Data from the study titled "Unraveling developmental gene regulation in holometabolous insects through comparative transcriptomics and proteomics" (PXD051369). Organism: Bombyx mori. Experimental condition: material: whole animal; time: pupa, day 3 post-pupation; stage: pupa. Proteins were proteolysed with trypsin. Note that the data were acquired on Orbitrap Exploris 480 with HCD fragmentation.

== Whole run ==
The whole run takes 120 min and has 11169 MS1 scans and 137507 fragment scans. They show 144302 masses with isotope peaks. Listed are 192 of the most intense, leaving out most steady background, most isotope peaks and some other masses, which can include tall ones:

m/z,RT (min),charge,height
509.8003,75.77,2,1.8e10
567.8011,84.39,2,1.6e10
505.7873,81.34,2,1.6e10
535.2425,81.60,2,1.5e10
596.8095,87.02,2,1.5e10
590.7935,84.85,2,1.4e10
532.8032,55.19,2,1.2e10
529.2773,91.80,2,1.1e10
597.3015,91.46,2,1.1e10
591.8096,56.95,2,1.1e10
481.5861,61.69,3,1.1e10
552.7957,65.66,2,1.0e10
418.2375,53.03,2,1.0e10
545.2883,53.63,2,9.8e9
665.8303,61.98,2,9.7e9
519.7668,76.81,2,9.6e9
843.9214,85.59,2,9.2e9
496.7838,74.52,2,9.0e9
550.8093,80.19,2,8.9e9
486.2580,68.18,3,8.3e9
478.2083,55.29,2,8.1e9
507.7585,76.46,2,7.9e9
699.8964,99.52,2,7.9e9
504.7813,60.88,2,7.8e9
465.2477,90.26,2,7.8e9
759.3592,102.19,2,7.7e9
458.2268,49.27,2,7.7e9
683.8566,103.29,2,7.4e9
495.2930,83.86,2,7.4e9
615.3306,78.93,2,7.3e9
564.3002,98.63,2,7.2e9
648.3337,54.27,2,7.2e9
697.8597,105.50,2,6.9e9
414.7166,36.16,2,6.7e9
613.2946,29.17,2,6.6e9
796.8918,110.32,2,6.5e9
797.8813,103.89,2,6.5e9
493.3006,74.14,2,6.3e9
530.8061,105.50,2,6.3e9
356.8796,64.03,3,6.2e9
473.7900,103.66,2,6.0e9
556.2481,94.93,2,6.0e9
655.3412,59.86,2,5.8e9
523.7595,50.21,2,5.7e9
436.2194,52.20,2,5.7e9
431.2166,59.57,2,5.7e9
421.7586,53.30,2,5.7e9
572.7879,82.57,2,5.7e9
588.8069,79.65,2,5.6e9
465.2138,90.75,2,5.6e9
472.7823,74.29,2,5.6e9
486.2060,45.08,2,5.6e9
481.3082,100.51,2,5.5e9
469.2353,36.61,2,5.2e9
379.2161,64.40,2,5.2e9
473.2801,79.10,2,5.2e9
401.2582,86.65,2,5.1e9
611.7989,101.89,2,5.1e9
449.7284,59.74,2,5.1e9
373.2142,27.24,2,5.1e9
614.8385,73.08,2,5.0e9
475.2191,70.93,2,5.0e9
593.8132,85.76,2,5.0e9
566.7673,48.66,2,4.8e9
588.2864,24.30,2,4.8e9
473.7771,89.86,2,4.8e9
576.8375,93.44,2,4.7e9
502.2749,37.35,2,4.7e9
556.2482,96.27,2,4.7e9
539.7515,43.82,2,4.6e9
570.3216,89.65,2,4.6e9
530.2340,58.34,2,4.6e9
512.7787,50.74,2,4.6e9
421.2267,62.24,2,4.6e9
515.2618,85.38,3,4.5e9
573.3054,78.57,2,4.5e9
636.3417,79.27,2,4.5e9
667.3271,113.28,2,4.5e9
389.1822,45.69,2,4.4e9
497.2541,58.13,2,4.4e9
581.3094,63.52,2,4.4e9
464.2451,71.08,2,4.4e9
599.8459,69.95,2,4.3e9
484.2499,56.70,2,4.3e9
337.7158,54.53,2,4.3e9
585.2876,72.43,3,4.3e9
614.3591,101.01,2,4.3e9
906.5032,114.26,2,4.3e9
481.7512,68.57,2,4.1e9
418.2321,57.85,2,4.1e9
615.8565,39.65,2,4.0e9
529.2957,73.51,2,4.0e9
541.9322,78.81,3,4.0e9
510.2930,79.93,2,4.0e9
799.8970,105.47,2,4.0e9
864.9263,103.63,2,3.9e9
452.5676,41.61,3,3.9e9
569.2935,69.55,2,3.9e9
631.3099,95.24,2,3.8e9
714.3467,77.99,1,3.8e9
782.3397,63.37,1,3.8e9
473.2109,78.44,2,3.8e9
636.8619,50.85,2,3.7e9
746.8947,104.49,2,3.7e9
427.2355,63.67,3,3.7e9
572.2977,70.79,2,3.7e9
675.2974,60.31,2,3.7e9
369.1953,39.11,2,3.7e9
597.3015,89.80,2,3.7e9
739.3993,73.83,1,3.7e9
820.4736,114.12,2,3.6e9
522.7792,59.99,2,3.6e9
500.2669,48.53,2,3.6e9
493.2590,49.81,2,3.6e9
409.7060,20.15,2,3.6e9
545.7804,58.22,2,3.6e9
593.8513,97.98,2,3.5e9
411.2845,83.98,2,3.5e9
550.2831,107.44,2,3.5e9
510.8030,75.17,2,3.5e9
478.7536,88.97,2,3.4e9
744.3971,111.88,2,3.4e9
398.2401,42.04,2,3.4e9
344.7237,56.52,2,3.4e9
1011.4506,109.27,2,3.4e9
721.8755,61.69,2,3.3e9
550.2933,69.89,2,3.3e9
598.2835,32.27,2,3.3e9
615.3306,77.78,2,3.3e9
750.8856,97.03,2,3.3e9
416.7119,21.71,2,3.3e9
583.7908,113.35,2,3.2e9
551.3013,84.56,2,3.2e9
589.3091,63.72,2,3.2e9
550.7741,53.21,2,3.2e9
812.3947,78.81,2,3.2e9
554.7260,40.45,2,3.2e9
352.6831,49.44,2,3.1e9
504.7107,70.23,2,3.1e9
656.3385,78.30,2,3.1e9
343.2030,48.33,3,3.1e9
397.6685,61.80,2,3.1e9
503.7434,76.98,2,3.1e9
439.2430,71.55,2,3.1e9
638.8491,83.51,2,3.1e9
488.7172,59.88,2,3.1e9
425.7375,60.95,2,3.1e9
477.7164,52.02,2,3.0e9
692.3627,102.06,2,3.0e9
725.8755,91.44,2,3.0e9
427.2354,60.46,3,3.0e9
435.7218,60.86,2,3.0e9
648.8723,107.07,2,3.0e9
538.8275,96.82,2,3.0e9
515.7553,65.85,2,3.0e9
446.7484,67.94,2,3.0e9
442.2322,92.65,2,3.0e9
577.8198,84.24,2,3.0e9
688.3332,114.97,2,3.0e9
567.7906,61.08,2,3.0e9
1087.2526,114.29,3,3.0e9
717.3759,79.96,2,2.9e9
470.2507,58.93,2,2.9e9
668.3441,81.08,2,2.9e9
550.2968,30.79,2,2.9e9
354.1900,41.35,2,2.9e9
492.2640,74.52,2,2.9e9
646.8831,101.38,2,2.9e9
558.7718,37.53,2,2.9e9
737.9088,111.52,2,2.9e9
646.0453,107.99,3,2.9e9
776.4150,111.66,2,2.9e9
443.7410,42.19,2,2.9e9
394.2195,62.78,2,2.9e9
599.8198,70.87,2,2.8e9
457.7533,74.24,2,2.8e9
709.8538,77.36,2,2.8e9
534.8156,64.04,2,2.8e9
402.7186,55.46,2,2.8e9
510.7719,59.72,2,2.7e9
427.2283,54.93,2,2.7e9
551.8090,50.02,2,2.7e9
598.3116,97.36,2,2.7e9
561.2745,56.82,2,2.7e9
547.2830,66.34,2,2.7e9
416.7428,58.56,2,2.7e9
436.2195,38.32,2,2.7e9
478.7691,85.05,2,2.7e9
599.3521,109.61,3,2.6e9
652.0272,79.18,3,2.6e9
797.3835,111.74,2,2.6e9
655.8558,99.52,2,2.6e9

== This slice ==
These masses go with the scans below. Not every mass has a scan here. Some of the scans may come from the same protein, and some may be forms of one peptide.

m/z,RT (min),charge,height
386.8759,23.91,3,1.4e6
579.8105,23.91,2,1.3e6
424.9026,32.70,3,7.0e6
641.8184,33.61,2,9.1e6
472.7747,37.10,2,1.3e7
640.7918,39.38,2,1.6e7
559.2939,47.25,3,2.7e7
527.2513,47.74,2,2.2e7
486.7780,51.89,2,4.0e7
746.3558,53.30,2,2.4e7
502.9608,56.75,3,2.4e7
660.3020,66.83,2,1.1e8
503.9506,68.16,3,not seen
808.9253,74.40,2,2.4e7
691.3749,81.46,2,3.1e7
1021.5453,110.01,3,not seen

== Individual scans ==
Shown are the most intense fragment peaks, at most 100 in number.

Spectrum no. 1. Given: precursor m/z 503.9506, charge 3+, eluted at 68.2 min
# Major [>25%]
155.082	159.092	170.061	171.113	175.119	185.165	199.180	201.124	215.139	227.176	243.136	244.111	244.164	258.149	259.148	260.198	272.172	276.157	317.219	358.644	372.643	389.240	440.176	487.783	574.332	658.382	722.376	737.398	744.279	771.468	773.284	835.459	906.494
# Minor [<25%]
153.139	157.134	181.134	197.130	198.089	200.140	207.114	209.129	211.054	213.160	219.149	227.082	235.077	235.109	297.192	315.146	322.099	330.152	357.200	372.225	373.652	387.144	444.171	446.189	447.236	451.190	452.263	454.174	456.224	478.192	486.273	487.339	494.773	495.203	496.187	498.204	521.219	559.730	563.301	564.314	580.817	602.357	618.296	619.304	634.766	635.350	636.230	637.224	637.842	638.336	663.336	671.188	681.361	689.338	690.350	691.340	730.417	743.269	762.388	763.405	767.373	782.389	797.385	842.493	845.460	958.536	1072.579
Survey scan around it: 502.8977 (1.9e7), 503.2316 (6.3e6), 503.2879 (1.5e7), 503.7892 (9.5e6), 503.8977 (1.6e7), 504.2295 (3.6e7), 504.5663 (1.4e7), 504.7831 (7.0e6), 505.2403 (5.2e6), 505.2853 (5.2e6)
Putative IDs: {"LGPGLNIDQDAIRK": 0.90}
Annotation: 171.113 = b2, 602.357 = y5, 845.460 = y7, 1072.579 = y9, 763.405 = b8-NH3, 357.200 = y6-NH3(2+), 487.339 = y4, 200.140 = y3-NH3(2+), 730.417 = y6, 958.536 = y8
Likely co-fragmented peptide: VALSM[Oxidation]VLEK (2+, m/z 503.29): 276.157 = y2, 389.240 = y3, 635.350 = y5, 722.376 = y6, 835.459 = y7, 906.494 = y8

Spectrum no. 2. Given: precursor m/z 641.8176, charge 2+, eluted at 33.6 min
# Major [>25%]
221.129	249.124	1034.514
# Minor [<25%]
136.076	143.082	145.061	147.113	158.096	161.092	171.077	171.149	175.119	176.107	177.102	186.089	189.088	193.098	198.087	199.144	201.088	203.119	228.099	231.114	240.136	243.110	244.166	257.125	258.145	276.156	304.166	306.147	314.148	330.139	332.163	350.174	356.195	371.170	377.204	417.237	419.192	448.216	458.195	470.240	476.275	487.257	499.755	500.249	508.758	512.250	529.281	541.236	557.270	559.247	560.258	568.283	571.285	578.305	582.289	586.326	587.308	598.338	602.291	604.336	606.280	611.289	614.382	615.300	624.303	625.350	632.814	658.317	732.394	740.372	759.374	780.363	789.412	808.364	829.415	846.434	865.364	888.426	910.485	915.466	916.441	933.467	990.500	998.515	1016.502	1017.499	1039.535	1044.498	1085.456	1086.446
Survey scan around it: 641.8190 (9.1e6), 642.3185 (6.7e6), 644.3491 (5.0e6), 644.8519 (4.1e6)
Putative IDs: {"TFTSGGQQVTEK": 0.99}
Annotation: 221.129 = a2, 1034.514 = y10, 249.124 = b2, 933.467 = y9, 846.434 = y8, 377.204 = y3, 147.113 = y1, 476.275 = y4, 789.412 = y7, 161.092 = internal-TS-CO, 604.336 = y5, 189.088 = internal-TS, 276.156 = y2, 171.077 = internal-TS-H2O, 350.174 = b3, 258.145 = y2-H2O, 332.163 = b3-H2O, 582.289 = y11-H2O(2+), 1016.502 = y10-H2O, 508.758 = y10-H2O(2+), 587.308 = y5-NH3, 732.394 = y6, 356.195 = internal-QQV, 632.814 = parent-H2O(2+), 916.441 = y9-NH3, 330.139 = internal-SGGQ, 829.415 = y8-NH3, 419.192 = b4-H2O, 243.110 = internal-GGQ, 888.426 = b9-H2O, 186.089 = internal-GQ, 371.170 = internal-GGQQ, 145.061 = internal-SG, 314.148 = internal-GQQ, 586.326 = y5-H2O, 231.114 = b2-H2O, 257.125 = internal-QQ

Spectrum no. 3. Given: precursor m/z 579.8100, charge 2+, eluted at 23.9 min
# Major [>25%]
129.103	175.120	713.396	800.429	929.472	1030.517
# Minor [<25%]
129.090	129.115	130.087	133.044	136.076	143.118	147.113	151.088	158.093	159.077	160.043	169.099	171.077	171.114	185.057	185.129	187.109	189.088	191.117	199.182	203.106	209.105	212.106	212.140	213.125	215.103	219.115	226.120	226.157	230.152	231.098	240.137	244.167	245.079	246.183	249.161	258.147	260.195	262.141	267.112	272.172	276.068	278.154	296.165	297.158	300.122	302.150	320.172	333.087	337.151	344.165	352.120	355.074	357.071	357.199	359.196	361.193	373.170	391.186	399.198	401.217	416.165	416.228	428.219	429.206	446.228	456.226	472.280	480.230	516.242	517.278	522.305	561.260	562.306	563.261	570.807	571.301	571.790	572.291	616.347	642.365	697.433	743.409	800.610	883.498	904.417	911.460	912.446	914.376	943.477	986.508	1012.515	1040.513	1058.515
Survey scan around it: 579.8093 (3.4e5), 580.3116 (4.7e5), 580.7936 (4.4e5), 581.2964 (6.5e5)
Putative IDs: {"KTESPVTPSGR": 0.99}
Annotation: 713.396 = y7, 1030.517 = y10, 929.472 = y9, 800.429 = y8, 175.120 = y1, 416.228 = y4, 570.807 = parent-H2O(2+), 571.301 = parent-NH3(2+), 517.278 = y5, 230.152 = b2, 911.460 = y9-H2O, 1012.515 = y10-H2O, 212.140 = b2-H2O, 428.219 = b4-H2O, 359.196 = b3, 213.125 = b2-NH3, 616.347 = y6, 446.228 = b4, 357.199 = y7(2+), 302.150 = y3-NH3, 399.198 = y4-NH3, 231.098 = internal-TE, 158.093 = y1-NH3, 912.446 = y9-NH3, 129.115 = imm. R, 429.206 = b4-NH3, 456.226 = y9-H2O(2+)

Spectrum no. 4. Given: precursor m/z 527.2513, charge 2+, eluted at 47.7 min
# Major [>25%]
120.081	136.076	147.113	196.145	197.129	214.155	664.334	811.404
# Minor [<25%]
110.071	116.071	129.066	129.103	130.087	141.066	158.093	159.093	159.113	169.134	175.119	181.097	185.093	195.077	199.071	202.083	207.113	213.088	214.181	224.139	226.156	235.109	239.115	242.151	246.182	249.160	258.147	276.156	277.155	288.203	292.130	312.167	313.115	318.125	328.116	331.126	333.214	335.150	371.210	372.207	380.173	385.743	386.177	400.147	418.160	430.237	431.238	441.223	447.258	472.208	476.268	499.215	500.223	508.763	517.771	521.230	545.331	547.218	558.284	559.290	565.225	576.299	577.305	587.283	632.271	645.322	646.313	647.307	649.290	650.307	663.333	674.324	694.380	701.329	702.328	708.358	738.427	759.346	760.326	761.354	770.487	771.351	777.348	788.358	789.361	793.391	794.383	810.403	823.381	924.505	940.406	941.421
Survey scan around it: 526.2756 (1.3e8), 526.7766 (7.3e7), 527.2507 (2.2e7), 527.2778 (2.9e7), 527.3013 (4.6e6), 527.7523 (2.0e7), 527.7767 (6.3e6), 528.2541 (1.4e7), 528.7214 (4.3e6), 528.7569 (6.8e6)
Putative IDs: {"LYQQWC[Carbamidomethyl]R": 0.99}
Annotation: 136.076 = imm. Y, 777.348 = y5, 249.160 = a2, 649.290 = y4, 175.119 = y1, 521.230 = y3, 760.326 = y5-NH3, 940.406 = y6, 702.328 = b5-NH3, 335.150 = y2, 318.125 = y2-NH3, 159.093 = imm. W, 277.155 = b2, 158.093 = y1-NH3
Likely co-fragmented peptide: QIFSENSVK (2+, m/z 526.28): 147.113 = y1, 242.151 = b2, 246.182 = y2, 333.214 = y3, 447.258 = y4, 576.299 = y5, 663.333 = y6, 810.403 = y7

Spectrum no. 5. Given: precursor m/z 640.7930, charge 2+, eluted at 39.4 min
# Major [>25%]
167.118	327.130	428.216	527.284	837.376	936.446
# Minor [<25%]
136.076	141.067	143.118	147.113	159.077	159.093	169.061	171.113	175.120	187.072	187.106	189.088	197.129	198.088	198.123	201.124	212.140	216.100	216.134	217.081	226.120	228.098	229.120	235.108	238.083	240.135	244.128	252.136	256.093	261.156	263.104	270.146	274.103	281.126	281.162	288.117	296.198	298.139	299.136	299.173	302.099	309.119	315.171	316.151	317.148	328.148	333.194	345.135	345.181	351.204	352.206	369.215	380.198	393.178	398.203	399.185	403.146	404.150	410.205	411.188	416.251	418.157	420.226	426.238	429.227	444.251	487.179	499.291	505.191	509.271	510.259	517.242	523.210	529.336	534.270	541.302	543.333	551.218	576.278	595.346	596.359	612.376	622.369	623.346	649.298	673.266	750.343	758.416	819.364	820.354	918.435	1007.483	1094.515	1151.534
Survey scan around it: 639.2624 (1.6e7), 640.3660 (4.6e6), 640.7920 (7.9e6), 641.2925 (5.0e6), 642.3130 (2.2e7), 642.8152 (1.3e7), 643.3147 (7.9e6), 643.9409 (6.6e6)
Putative IDs: {"EGSAVSTDNSWK": 0.99}
Annotation: 837.376 = y7, 327.130 = b4-H2O, 936.446 = y8, 256.093 = b3-H2O, 750.343 = y6, 159.077 = a2, 333.194 = y2, 274.103 = b3, 534.270 = y4, 147.113 = y1, 1007.483 = y9, 169.061 = b2-H2O, 187.072 = b2, 649.298 = y5, 217.081 = internal-TD, 420.226 = y3, 159.093 = imm. W, 819.364 = y7-H2O, 820.354 = y7-NH3, 198.088 = internal-GSA-H2O, 143.118 = internal-AV-CO, 1094.515 = y10, 345.181 = internal-SAVS, 1151.534 = y11, 216.100 = internal-GSA, 517.242 = y4-NH3, 171.113 = internal-AV, 418.157 = internal-STDN, 576.278 = y11(2+), 918.435 = y8-H2O, 189.088 = internal-ST

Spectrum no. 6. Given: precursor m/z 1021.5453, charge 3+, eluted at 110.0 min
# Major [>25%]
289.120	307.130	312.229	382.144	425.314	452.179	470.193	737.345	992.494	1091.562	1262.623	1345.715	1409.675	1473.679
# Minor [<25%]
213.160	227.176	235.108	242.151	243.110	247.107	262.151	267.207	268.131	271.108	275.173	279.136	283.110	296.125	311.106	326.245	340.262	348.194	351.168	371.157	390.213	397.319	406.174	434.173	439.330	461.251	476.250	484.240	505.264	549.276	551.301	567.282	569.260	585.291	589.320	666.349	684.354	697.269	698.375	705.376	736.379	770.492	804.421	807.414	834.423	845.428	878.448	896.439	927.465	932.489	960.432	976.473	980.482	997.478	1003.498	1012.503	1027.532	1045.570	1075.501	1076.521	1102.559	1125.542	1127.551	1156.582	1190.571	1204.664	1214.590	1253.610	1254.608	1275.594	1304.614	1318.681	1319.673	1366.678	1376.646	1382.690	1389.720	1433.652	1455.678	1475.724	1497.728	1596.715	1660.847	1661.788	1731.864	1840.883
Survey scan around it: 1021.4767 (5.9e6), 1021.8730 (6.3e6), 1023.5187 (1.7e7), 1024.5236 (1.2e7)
Putative IDs: {"VVLLLPDGTLTVTELDKEQYESITEAGK via the M+1 peak": 0.98}
Annotation: 312.229 = b3, 1262.623 = y23(2+), 425.314 = b4, 505.264 = y5, 1840.883 = y16, 275.173 = y3, 1156.582 = y21(2+), 397.319 = a4, 1253.610 = y23-H2O(2+), 1382.690 = y12, 705.376 = y7, 1125.542 = y10, 834.423 = y8, 1497.728 = y13, 1012.503 = y18-NH3(2+), 997.478 = y9

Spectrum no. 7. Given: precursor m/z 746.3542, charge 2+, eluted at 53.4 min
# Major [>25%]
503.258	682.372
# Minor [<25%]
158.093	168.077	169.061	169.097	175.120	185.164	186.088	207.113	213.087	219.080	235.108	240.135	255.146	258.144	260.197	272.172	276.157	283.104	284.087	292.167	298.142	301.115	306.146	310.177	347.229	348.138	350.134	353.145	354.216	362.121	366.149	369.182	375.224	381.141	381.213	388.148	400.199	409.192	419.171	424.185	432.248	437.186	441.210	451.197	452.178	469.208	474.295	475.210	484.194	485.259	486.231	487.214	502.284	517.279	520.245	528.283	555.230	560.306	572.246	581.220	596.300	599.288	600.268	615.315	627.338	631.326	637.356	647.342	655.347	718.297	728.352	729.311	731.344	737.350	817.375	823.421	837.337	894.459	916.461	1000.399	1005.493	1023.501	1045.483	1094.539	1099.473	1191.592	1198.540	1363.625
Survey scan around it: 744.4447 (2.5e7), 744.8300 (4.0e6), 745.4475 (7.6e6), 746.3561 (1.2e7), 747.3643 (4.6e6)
Putative IDs: {"QGDPAEAGEYVVEK": 0.99}
Annotation: 1191.592 = y11, 894.459 = y8, 283.104 = b3-H2O, 381.141 = b4-NH3, 301.115 = b3, 823.421 = y7, 1023.501 = y9, 375.224 = y3, 284.087 = b3-NH3, 737.350 = parent-H2O(2+), 298.142 = internal-PAE, 258.144 = y2-H2O, 1094.539 = y10, 276.157 = y2, 596.300 = y11(2+), 452.178 = b5-NH3, 469.208 = b5, 637.356 = y5, 1099.473 = b11-H2O, 169.061 = b2-NH3, 186.088 = b2, 474.295 = y4, 451.197 = b5-H2O, 1000.399 = b10-H2O, 168.077 = b2-H2O, 837.337 = b9-H2O, 581.220 = b6-NH3, 158.093 = a2, 1005.493 = y9-H2O, 350.134 = internal-GEY, 441.210 = a5, 1198.540 = b12-H2O

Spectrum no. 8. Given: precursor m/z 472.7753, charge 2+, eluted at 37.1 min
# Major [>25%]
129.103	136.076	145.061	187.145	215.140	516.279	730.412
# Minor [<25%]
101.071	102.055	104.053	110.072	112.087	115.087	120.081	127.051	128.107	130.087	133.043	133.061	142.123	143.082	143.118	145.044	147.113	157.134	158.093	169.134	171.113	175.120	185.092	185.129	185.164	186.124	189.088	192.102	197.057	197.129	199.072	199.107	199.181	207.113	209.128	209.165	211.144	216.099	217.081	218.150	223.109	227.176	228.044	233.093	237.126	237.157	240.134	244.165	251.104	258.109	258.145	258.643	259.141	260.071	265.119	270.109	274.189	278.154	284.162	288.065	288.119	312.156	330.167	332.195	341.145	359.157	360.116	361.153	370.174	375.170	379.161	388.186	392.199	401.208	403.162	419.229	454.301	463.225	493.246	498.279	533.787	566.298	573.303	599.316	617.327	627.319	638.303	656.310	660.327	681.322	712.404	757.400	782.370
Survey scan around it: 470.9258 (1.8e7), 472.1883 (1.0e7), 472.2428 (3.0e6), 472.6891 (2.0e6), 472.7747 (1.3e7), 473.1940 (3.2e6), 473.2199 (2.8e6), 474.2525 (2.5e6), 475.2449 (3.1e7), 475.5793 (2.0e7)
Putative IDs: {"TIITPSGQK": 0.99}
Annotation: 187.145 = a2, 516.279 = y5, 730.412 = y7, 215.140 = b2, 129.103 = y1-H2O, 147.113 = y1, 617.327 = y6, 130.087 = y1-NH3, 101.071 = imm. Q, 332.195 = y3, 370.174 = internal-PSGQ, 419.229 = y4, 197.129 = b2-H2O, 712.404 = y7-H2O, 258.145 = y2-NH3, 599.316 = y6-H2O, 258.643 = y5(2+)

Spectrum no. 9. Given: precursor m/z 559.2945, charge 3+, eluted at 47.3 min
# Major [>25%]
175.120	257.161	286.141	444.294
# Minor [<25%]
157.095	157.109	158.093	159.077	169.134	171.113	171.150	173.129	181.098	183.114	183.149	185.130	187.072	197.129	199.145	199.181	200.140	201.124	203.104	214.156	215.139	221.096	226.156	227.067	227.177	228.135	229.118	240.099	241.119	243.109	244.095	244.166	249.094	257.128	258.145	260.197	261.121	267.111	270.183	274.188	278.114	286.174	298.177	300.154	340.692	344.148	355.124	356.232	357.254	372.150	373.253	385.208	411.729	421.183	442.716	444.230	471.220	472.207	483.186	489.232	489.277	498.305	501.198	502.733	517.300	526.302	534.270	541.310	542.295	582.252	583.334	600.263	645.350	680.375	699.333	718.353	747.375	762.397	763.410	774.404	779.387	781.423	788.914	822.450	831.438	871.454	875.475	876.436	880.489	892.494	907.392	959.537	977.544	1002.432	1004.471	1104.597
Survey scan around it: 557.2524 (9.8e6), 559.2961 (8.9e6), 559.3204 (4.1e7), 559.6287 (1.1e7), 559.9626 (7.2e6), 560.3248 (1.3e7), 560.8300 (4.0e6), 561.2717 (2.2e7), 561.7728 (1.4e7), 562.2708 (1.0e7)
Putative IDs: {"VEDQQVPVTPGHEIK": 0.99}
Annotation: 680.375 = y6, 977.544 = y9, 201.124 = a2, 781.423 = y7, 600.263 = b5, 229.118 = b2, 340.692 = y6(2+), 699.333 = b6, 260.197 = y2, 472.207 = b4, 526.302 = y4, 344.148 = b3, 763.410 = y7-H2O, 788.914 = y14(2+), 959.537 = y9-H2O, 880.489 = y8, 489.277 = y9(2+), 582.252 = b5-H2O

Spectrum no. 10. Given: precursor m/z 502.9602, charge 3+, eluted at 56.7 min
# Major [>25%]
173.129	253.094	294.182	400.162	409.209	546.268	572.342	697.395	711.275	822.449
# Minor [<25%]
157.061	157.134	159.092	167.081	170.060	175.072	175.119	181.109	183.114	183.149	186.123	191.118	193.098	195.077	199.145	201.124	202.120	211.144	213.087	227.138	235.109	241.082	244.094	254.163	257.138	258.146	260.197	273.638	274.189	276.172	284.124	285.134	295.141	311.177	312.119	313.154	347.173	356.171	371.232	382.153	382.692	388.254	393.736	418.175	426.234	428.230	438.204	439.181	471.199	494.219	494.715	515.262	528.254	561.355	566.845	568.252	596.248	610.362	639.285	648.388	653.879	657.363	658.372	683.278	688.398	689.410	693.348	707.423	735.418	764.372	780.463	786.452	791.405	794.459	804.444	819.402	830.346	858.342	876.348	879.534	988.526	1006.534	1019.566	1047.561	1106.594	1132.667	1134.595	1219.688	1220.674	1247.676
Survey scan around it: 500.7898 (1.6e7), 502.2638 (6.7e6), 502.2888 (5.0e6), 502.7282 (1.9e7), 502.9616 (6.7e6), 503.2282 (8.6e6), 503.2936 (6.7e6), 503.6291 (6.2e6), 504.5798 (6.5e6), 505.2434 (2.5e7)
Putative IDs: {"ISSSPRPPIPSQIK": 0.99}
Annotation: 697.395 = y13(2+), 822.449 = b8, 173.129 = a2, 572.342 = y5, 653.879 = y12(2+), 201.124 = b2, 260.197 = y2, 794.459 = a8, 879.534 = y8, 566.845 = y10(2+), 1219.688 = a12, 183.114 = b2-H2O, 610.362 = y11(2+), 371.232 = y3-NH3, 804.444 = b8-H2O, 388.254 = y3, 1247.676 = b12

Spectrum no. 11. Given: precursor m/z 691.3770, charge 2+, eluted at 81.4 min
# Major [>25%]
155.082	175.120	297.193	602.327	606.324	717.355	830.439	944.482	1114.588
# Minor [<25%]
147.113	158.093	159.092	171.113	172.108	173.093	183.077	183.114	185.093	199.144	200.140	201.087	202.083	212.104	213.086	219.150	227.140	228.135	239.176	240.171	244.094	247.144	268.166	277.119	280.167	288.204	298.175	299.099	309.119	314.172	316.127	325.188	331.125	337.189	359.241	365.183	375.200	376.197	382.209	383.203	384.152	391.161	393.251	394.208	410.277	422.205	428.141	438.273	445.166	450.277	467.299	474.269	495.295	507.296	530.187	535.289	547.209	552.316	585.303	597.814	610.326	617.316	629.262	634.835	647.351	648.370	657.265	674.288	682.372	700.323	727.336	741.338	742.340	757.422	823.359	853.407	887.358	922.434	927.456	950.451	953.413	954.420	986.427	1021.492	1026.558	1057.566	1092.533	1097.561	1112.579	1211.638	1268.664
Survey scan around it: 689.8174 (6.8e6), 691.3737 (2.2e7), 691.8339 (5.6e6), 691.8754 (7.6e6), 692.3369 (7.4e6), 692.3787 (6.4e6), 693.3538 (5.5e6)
Relative to scan 1, the neutral mass is about 128.09 Da lighter. The peaks in common include that scan's b2. Moved by the same mass: scan 1's y4 to 359.241 (y3 here), y5 to 474.269 (y4 here), y6 to 602.327 (y5 here), y7 to 717.355 (y6 here), y8 to 830.439 (y7 here).
Putative IDs: {"LGPGLNIDQDAIR": 0.99}
Annotation: 944.482 = y8, 717.355 = y6, 606.324 = y11(2+), 1114.588 = y10, 830.439 = y7, 155.082 = internal-GP, 602.327 = y5, 297.193 = a4, 175.120 = y1, 1057.566 = y9, 359.241 = y3, 212.104 = internal-GPG, 268.166 = b3, 410.277 = a5, 382.209 = internal-PGLN, 325.188 = b4, 634.835 = y12(2+), 535.289 = b6-NH3, 474.269 = y4, 927.456 = y8-NH3, 1211.638 = y11, 244.094 = internal-DQ, 597.814 = y11-NH3(2+), 228.135 = internal-LN, 171.113 = b2, 682.372 = parent-H2O(2+), 1268.664 = y12, 495.295 = internal-PGLNI, 240.171 = a3, 438.273 = b5, 288.204 = y2, 1097.561 = y10-NH3, 585.303 = y5-NH3, 700.323 = y6-NH3, 200.140 = internal-LN-CO, 158.093 = y1-NH3, 552.316 = b6, 648.370 = b7-NH3

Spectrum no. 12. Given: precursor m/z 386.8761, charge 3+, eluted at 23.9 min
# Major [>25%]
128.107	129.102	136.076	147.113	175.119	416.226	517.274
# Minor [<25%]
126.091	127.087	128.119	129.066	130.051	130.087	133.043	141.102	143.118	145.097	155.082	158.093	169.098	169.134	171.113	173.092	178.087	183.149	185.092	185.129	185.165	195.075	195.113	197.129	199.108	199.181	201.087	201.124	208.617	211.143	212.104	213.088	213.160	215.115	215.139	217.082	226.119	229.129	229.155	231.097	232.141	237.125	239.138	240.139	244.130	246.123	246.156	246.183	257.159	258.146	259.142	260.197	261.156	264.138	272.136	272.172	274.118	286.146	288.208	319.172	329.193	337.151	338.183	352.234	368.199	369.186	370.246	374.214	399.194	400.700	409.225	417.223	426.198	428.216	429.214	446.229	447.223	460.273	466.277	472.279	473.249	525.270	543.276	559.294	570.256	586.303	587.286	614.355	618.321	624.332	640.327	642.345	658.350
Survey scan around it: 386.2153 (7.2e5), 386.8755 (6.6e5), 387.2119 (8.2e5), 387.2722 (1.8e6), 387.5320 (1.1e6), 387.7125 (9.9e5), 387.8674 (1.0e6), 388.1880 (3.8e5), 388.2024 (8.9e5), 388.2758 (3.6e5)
Same neutral mass as scan 3, in a different charge state and at about the same time. The peaks in common include that scan's b4, y1, y4 and y5.
Putative IDs: {"KTESPVTPSGR": 0.99}
Annotation: 175.119 = y1, 416.226 = y4, 517.274 = y5, 446.229 = b4, 208.617 = y4(2+), 319.172 = y3, 158.093 = y1-NH3, 428.216 = b4-H2O, 642.345 = b6, 543.276 = b5, 259.142 = y5(2+), 232.141 = y2, 624.332 = b6-H2O, 399.194 = y4-NH3, 215.115 = y2-NH3, 525.270 = b5-H2O, 614.355 = a6

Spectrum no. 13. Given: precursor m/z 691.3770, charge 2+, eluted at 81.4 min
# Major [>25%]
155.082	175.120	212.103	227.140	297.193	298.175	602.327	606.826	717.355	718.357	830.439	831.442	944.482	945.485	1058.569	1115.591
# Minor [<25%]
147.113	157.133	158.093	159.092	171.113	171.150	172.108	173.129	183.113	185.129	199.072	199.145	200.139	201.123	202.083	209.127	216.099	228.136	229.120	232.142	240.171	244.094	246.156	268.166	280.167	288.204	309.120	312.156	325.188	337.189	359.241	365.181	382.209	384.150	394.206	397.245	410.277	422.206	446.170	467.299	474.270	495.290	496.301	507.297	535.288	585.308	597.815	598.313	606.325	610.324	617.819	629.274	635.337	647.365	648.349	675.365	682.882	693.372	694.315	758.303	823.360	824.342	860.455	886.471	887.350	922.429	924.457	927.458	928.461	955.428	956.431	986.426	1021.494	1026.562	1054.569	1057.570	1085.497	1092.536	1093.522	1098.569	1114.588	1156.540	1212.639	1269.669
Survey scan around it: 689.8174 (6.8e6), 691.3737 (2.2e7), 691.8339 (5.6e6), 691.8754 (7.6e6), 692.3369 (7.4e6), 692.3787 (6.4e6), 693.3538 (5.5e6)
The same precursor as scan 11 and at about the same time. The peaks in common include scan 11's y4, y5, y6, y7, y8, y9, y10 and y11(2+).
Putative IDs: {"LGPGLNIDQDAIR": 0.99}
Annotation: 944.482 = y8, 717.355 = y6, 175.120 = y1, 297.193 = a4, 830.439 = y7, 602.327 = y5, 212.103 = internal-GPG, 359.241 = y3, 268.166 = b3, 382.209 = internal-PGLN, 1114.588 = y10, 325.188 = b4, 171.113 = b2, 606.325 = y11(2+), 1057.570 = y9, 474.270 = y4, 535.288 = b6-NH3, 240.171 = a3, 288.204 = y2, 927.458 = y8-NH3, 610.324 = internal-PGLNID, 495.290 = internal-PGLNI, 597.815 = y11-NH3(2+), 158.093 = y1-NH3

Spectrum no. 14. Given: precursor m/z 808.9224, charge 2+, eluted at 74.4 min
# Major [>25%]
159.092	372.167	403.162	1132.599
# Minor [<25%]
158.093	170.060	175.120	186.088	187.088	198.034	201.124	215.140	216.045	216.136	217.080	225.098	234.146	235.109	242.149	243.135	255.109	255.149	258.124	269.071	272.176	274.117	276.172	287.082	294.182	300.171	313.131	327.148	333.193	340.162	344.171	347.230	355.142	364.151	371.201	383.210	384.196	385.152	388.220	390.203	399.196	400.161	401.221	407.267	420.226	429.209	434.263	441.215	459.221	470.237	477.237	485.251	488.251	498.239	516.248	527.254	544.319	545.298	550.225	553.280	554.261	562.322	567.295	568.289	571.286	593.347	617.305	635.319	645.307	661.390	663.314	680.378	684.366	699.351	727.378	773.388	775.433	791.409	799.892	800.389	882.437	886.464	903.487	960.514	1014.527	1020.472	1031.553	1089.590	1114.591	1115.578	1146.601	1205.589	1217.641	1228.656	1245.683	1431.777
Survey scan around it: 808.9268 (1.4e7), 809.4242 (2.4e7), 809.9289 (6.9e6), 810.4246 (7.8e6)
Putative IDs: {"NAWITAGQNVQSLSK": 0.99}
Annotation: 159.092 = imm. W, 372.167 = b3, 1132.599 = y11, 960.514 = y9, 1031.553 = y10, 1245.683 = y12, 272.176 = internal-WI-CO, 186.088 = b2, 158.093 = a2, 234.146 = y2, 562.322 = y5, 434.263 = y4, 300.171 = internal-WI, 775.433 = y7, 215.140 = internal-IT, 485.251 = b4, 355.142 = b3-NH3, 661.390 = y6, 258.124 = internal-AW, 1115.578 = y11-NH3, 545.298 = y5-NH3, 903.487 = y8, 344.171 = a3, 1114.591 = y11-H2O, 401.221 = internal-WIT, 347.230 = y3, 470.237 = internal-QNVQ, 383.210 = internal-WIT-H2O, 1228.656 = y12-NH3, 388.220 = y7(2+), 201.124 = internal-SL, 568.289 = b5-H2O, 1014.527 = y10-NH3, 216.136 = y2-H2O, 886.464 = y8-NH3, 429.209 = internal-NVQS

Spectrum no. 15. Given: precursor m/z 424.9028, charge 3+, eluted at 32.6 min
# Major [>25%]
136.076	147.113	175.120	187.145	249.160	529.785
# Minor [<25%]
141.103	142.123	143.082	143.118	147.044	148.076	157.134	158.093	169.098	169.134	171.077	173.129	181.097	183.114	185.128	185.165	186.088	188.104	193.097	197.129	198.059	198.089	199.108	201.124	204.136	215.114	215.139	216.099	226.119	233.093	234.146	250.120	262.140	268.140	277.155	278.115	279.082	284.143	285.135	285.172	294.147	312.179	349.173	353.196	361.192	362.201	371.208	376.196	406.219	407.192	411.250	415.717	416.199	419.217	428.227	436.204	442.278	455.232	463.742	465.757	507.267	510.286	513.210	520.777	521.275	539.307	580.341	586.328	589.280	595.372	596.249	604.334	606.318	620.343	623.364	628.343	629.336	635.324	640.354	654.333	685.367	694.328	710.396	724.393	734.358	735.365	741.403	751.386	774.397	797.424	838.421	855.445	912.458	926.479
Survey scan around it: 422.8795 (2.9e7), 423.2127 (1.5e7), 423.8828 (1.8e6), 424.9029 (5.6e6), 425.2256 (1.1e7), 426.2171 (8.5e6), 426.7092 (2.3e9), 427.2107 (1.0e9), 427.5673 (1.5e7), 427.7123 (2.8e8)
Putative IDs: {"TIQRPAGISSDK": 0.98}
Annotation: 187.145 = a2, 147.113 = y1, 529.785 = y10(2+), 521.275 = y10-NH3(2+), 262.140 = y2, 586.328 = y11(2+), 520.777 = y10-H2O(2+), 436.204 = y4, 774.397 = y8, 215.139 = b2, 226.119 = internal-PAG, 197.129 = b2-H2O, 349.173 = y3, 465.757 = y9(2+), 589.280 = y6-NH3

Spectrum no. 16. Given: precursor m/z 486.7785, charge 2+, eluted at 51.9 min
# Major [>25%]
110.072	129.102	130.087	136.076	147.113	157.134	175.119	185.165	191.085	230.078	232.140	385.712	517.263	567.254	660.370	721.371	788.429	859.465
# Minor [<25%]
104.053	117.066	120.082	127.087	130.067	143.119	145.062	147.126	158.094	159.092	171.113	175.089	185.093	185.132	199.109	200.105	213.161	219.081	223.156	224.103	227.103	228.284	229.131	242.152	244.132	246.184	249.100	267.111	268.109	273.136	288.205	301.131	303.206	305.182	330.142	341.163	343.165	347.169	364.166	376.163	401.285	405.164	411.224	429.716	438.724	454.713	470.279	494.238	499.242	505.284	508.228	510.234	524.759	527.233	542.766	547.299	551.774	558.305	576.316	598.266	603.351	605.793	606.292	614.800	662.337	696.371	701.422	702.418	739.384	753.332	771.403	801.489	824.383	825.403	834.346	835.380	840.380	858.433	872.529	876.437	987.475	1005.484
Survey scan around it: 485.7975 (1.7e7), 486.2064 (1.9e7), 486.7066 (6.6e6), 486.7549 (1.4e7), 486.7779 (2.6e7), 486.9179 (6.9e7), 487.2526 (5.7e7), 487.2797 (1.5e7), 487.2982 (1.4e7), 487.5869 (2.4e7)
Putative IDs: {"LAQGDSLLR": 0.99}
Annotation: 660.370 = y6, 175.119 = y1, 788.429 = y7, 157.134 = a2, 859.465 = y8, 385.712 = y7-H2O(2+), 288.205 = y2, 185.132 = b2, 603.351 = y5, 771.403 = y7-NH3, 158.094 = y1-NH3, 401.285 = y3

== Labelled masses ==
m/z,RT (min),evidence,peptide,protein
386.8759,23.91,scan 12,KTESPVTPSGR,Chromo domain-containing protein (A0A8R2R054)
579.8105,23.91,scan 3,KTESPVTPSGR,Chromo domain-containing protein (A0A8R2R054)
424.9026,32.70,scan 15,TIQRPAGISSDK,Chromo domain-containing protein (A0A8R2R054)
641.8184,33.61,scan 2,TFTSGGQQVTEK,Chromo domain-containing protein (A0A8R2R054)
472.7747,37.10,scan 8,TIITPSGQK,Chromo domain-containing protein (A0A8R2R054)
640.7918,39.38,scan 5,EGSAVSTDNSWK,Chromo domain-containing protein (A0A8R2R054)
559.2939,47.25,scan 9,VEDQQVPVTPGHEIK,Chromo domain-containing protein (A0A8R2R054)
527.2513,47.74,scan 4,LYQQWC[Carbamidomethyl]R,Chromo domain-containing protein (A0A8R2R054)
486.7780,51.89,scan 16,LAQGDSLLR,Chromo domain-containing protein (A0A8R2R054)
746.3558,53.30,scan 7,QGDPAEAGEYVVEK,Chromo domain-containing protein (A0A8R2R054)
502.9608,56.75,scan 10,ISSSPRPPIPSQIK,Chromo domain-containing protein (A0A8R2R054)
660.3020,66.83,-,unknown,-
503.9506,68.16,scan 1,LGPGLNIDQDAIRK,Chromo domain-containing protein (A0A8R2R054)
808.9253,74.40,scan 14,NAWITAGQNVQSLSK,Chromo domain-containing protein (A0A8R2R054)
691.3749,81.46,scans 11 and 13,LGPGLNIDQDAIR,Chromo domain-containing protein (A0A8R2R054)
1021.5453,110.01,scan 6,VVLLLPDGTLTVTELDKEQYESITEAGK via the M+1 peak,Chromo domain-containing protein (A0A8R2R054)

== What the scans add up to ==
- Scans 1, 2, 3, 4, 5, 6, 7, 8, 9, 10, 11, 12, 13, 14, 15 and 16: 14 peptides of Chromo domain-containing protein (A0A8R2R054). These scans cover residues 94-112, 119-133, 144-158, 231-244, 330-340, 456-469, 484-497, 499-519, 524-535, 545-553 and 839-866 of its 869 residues.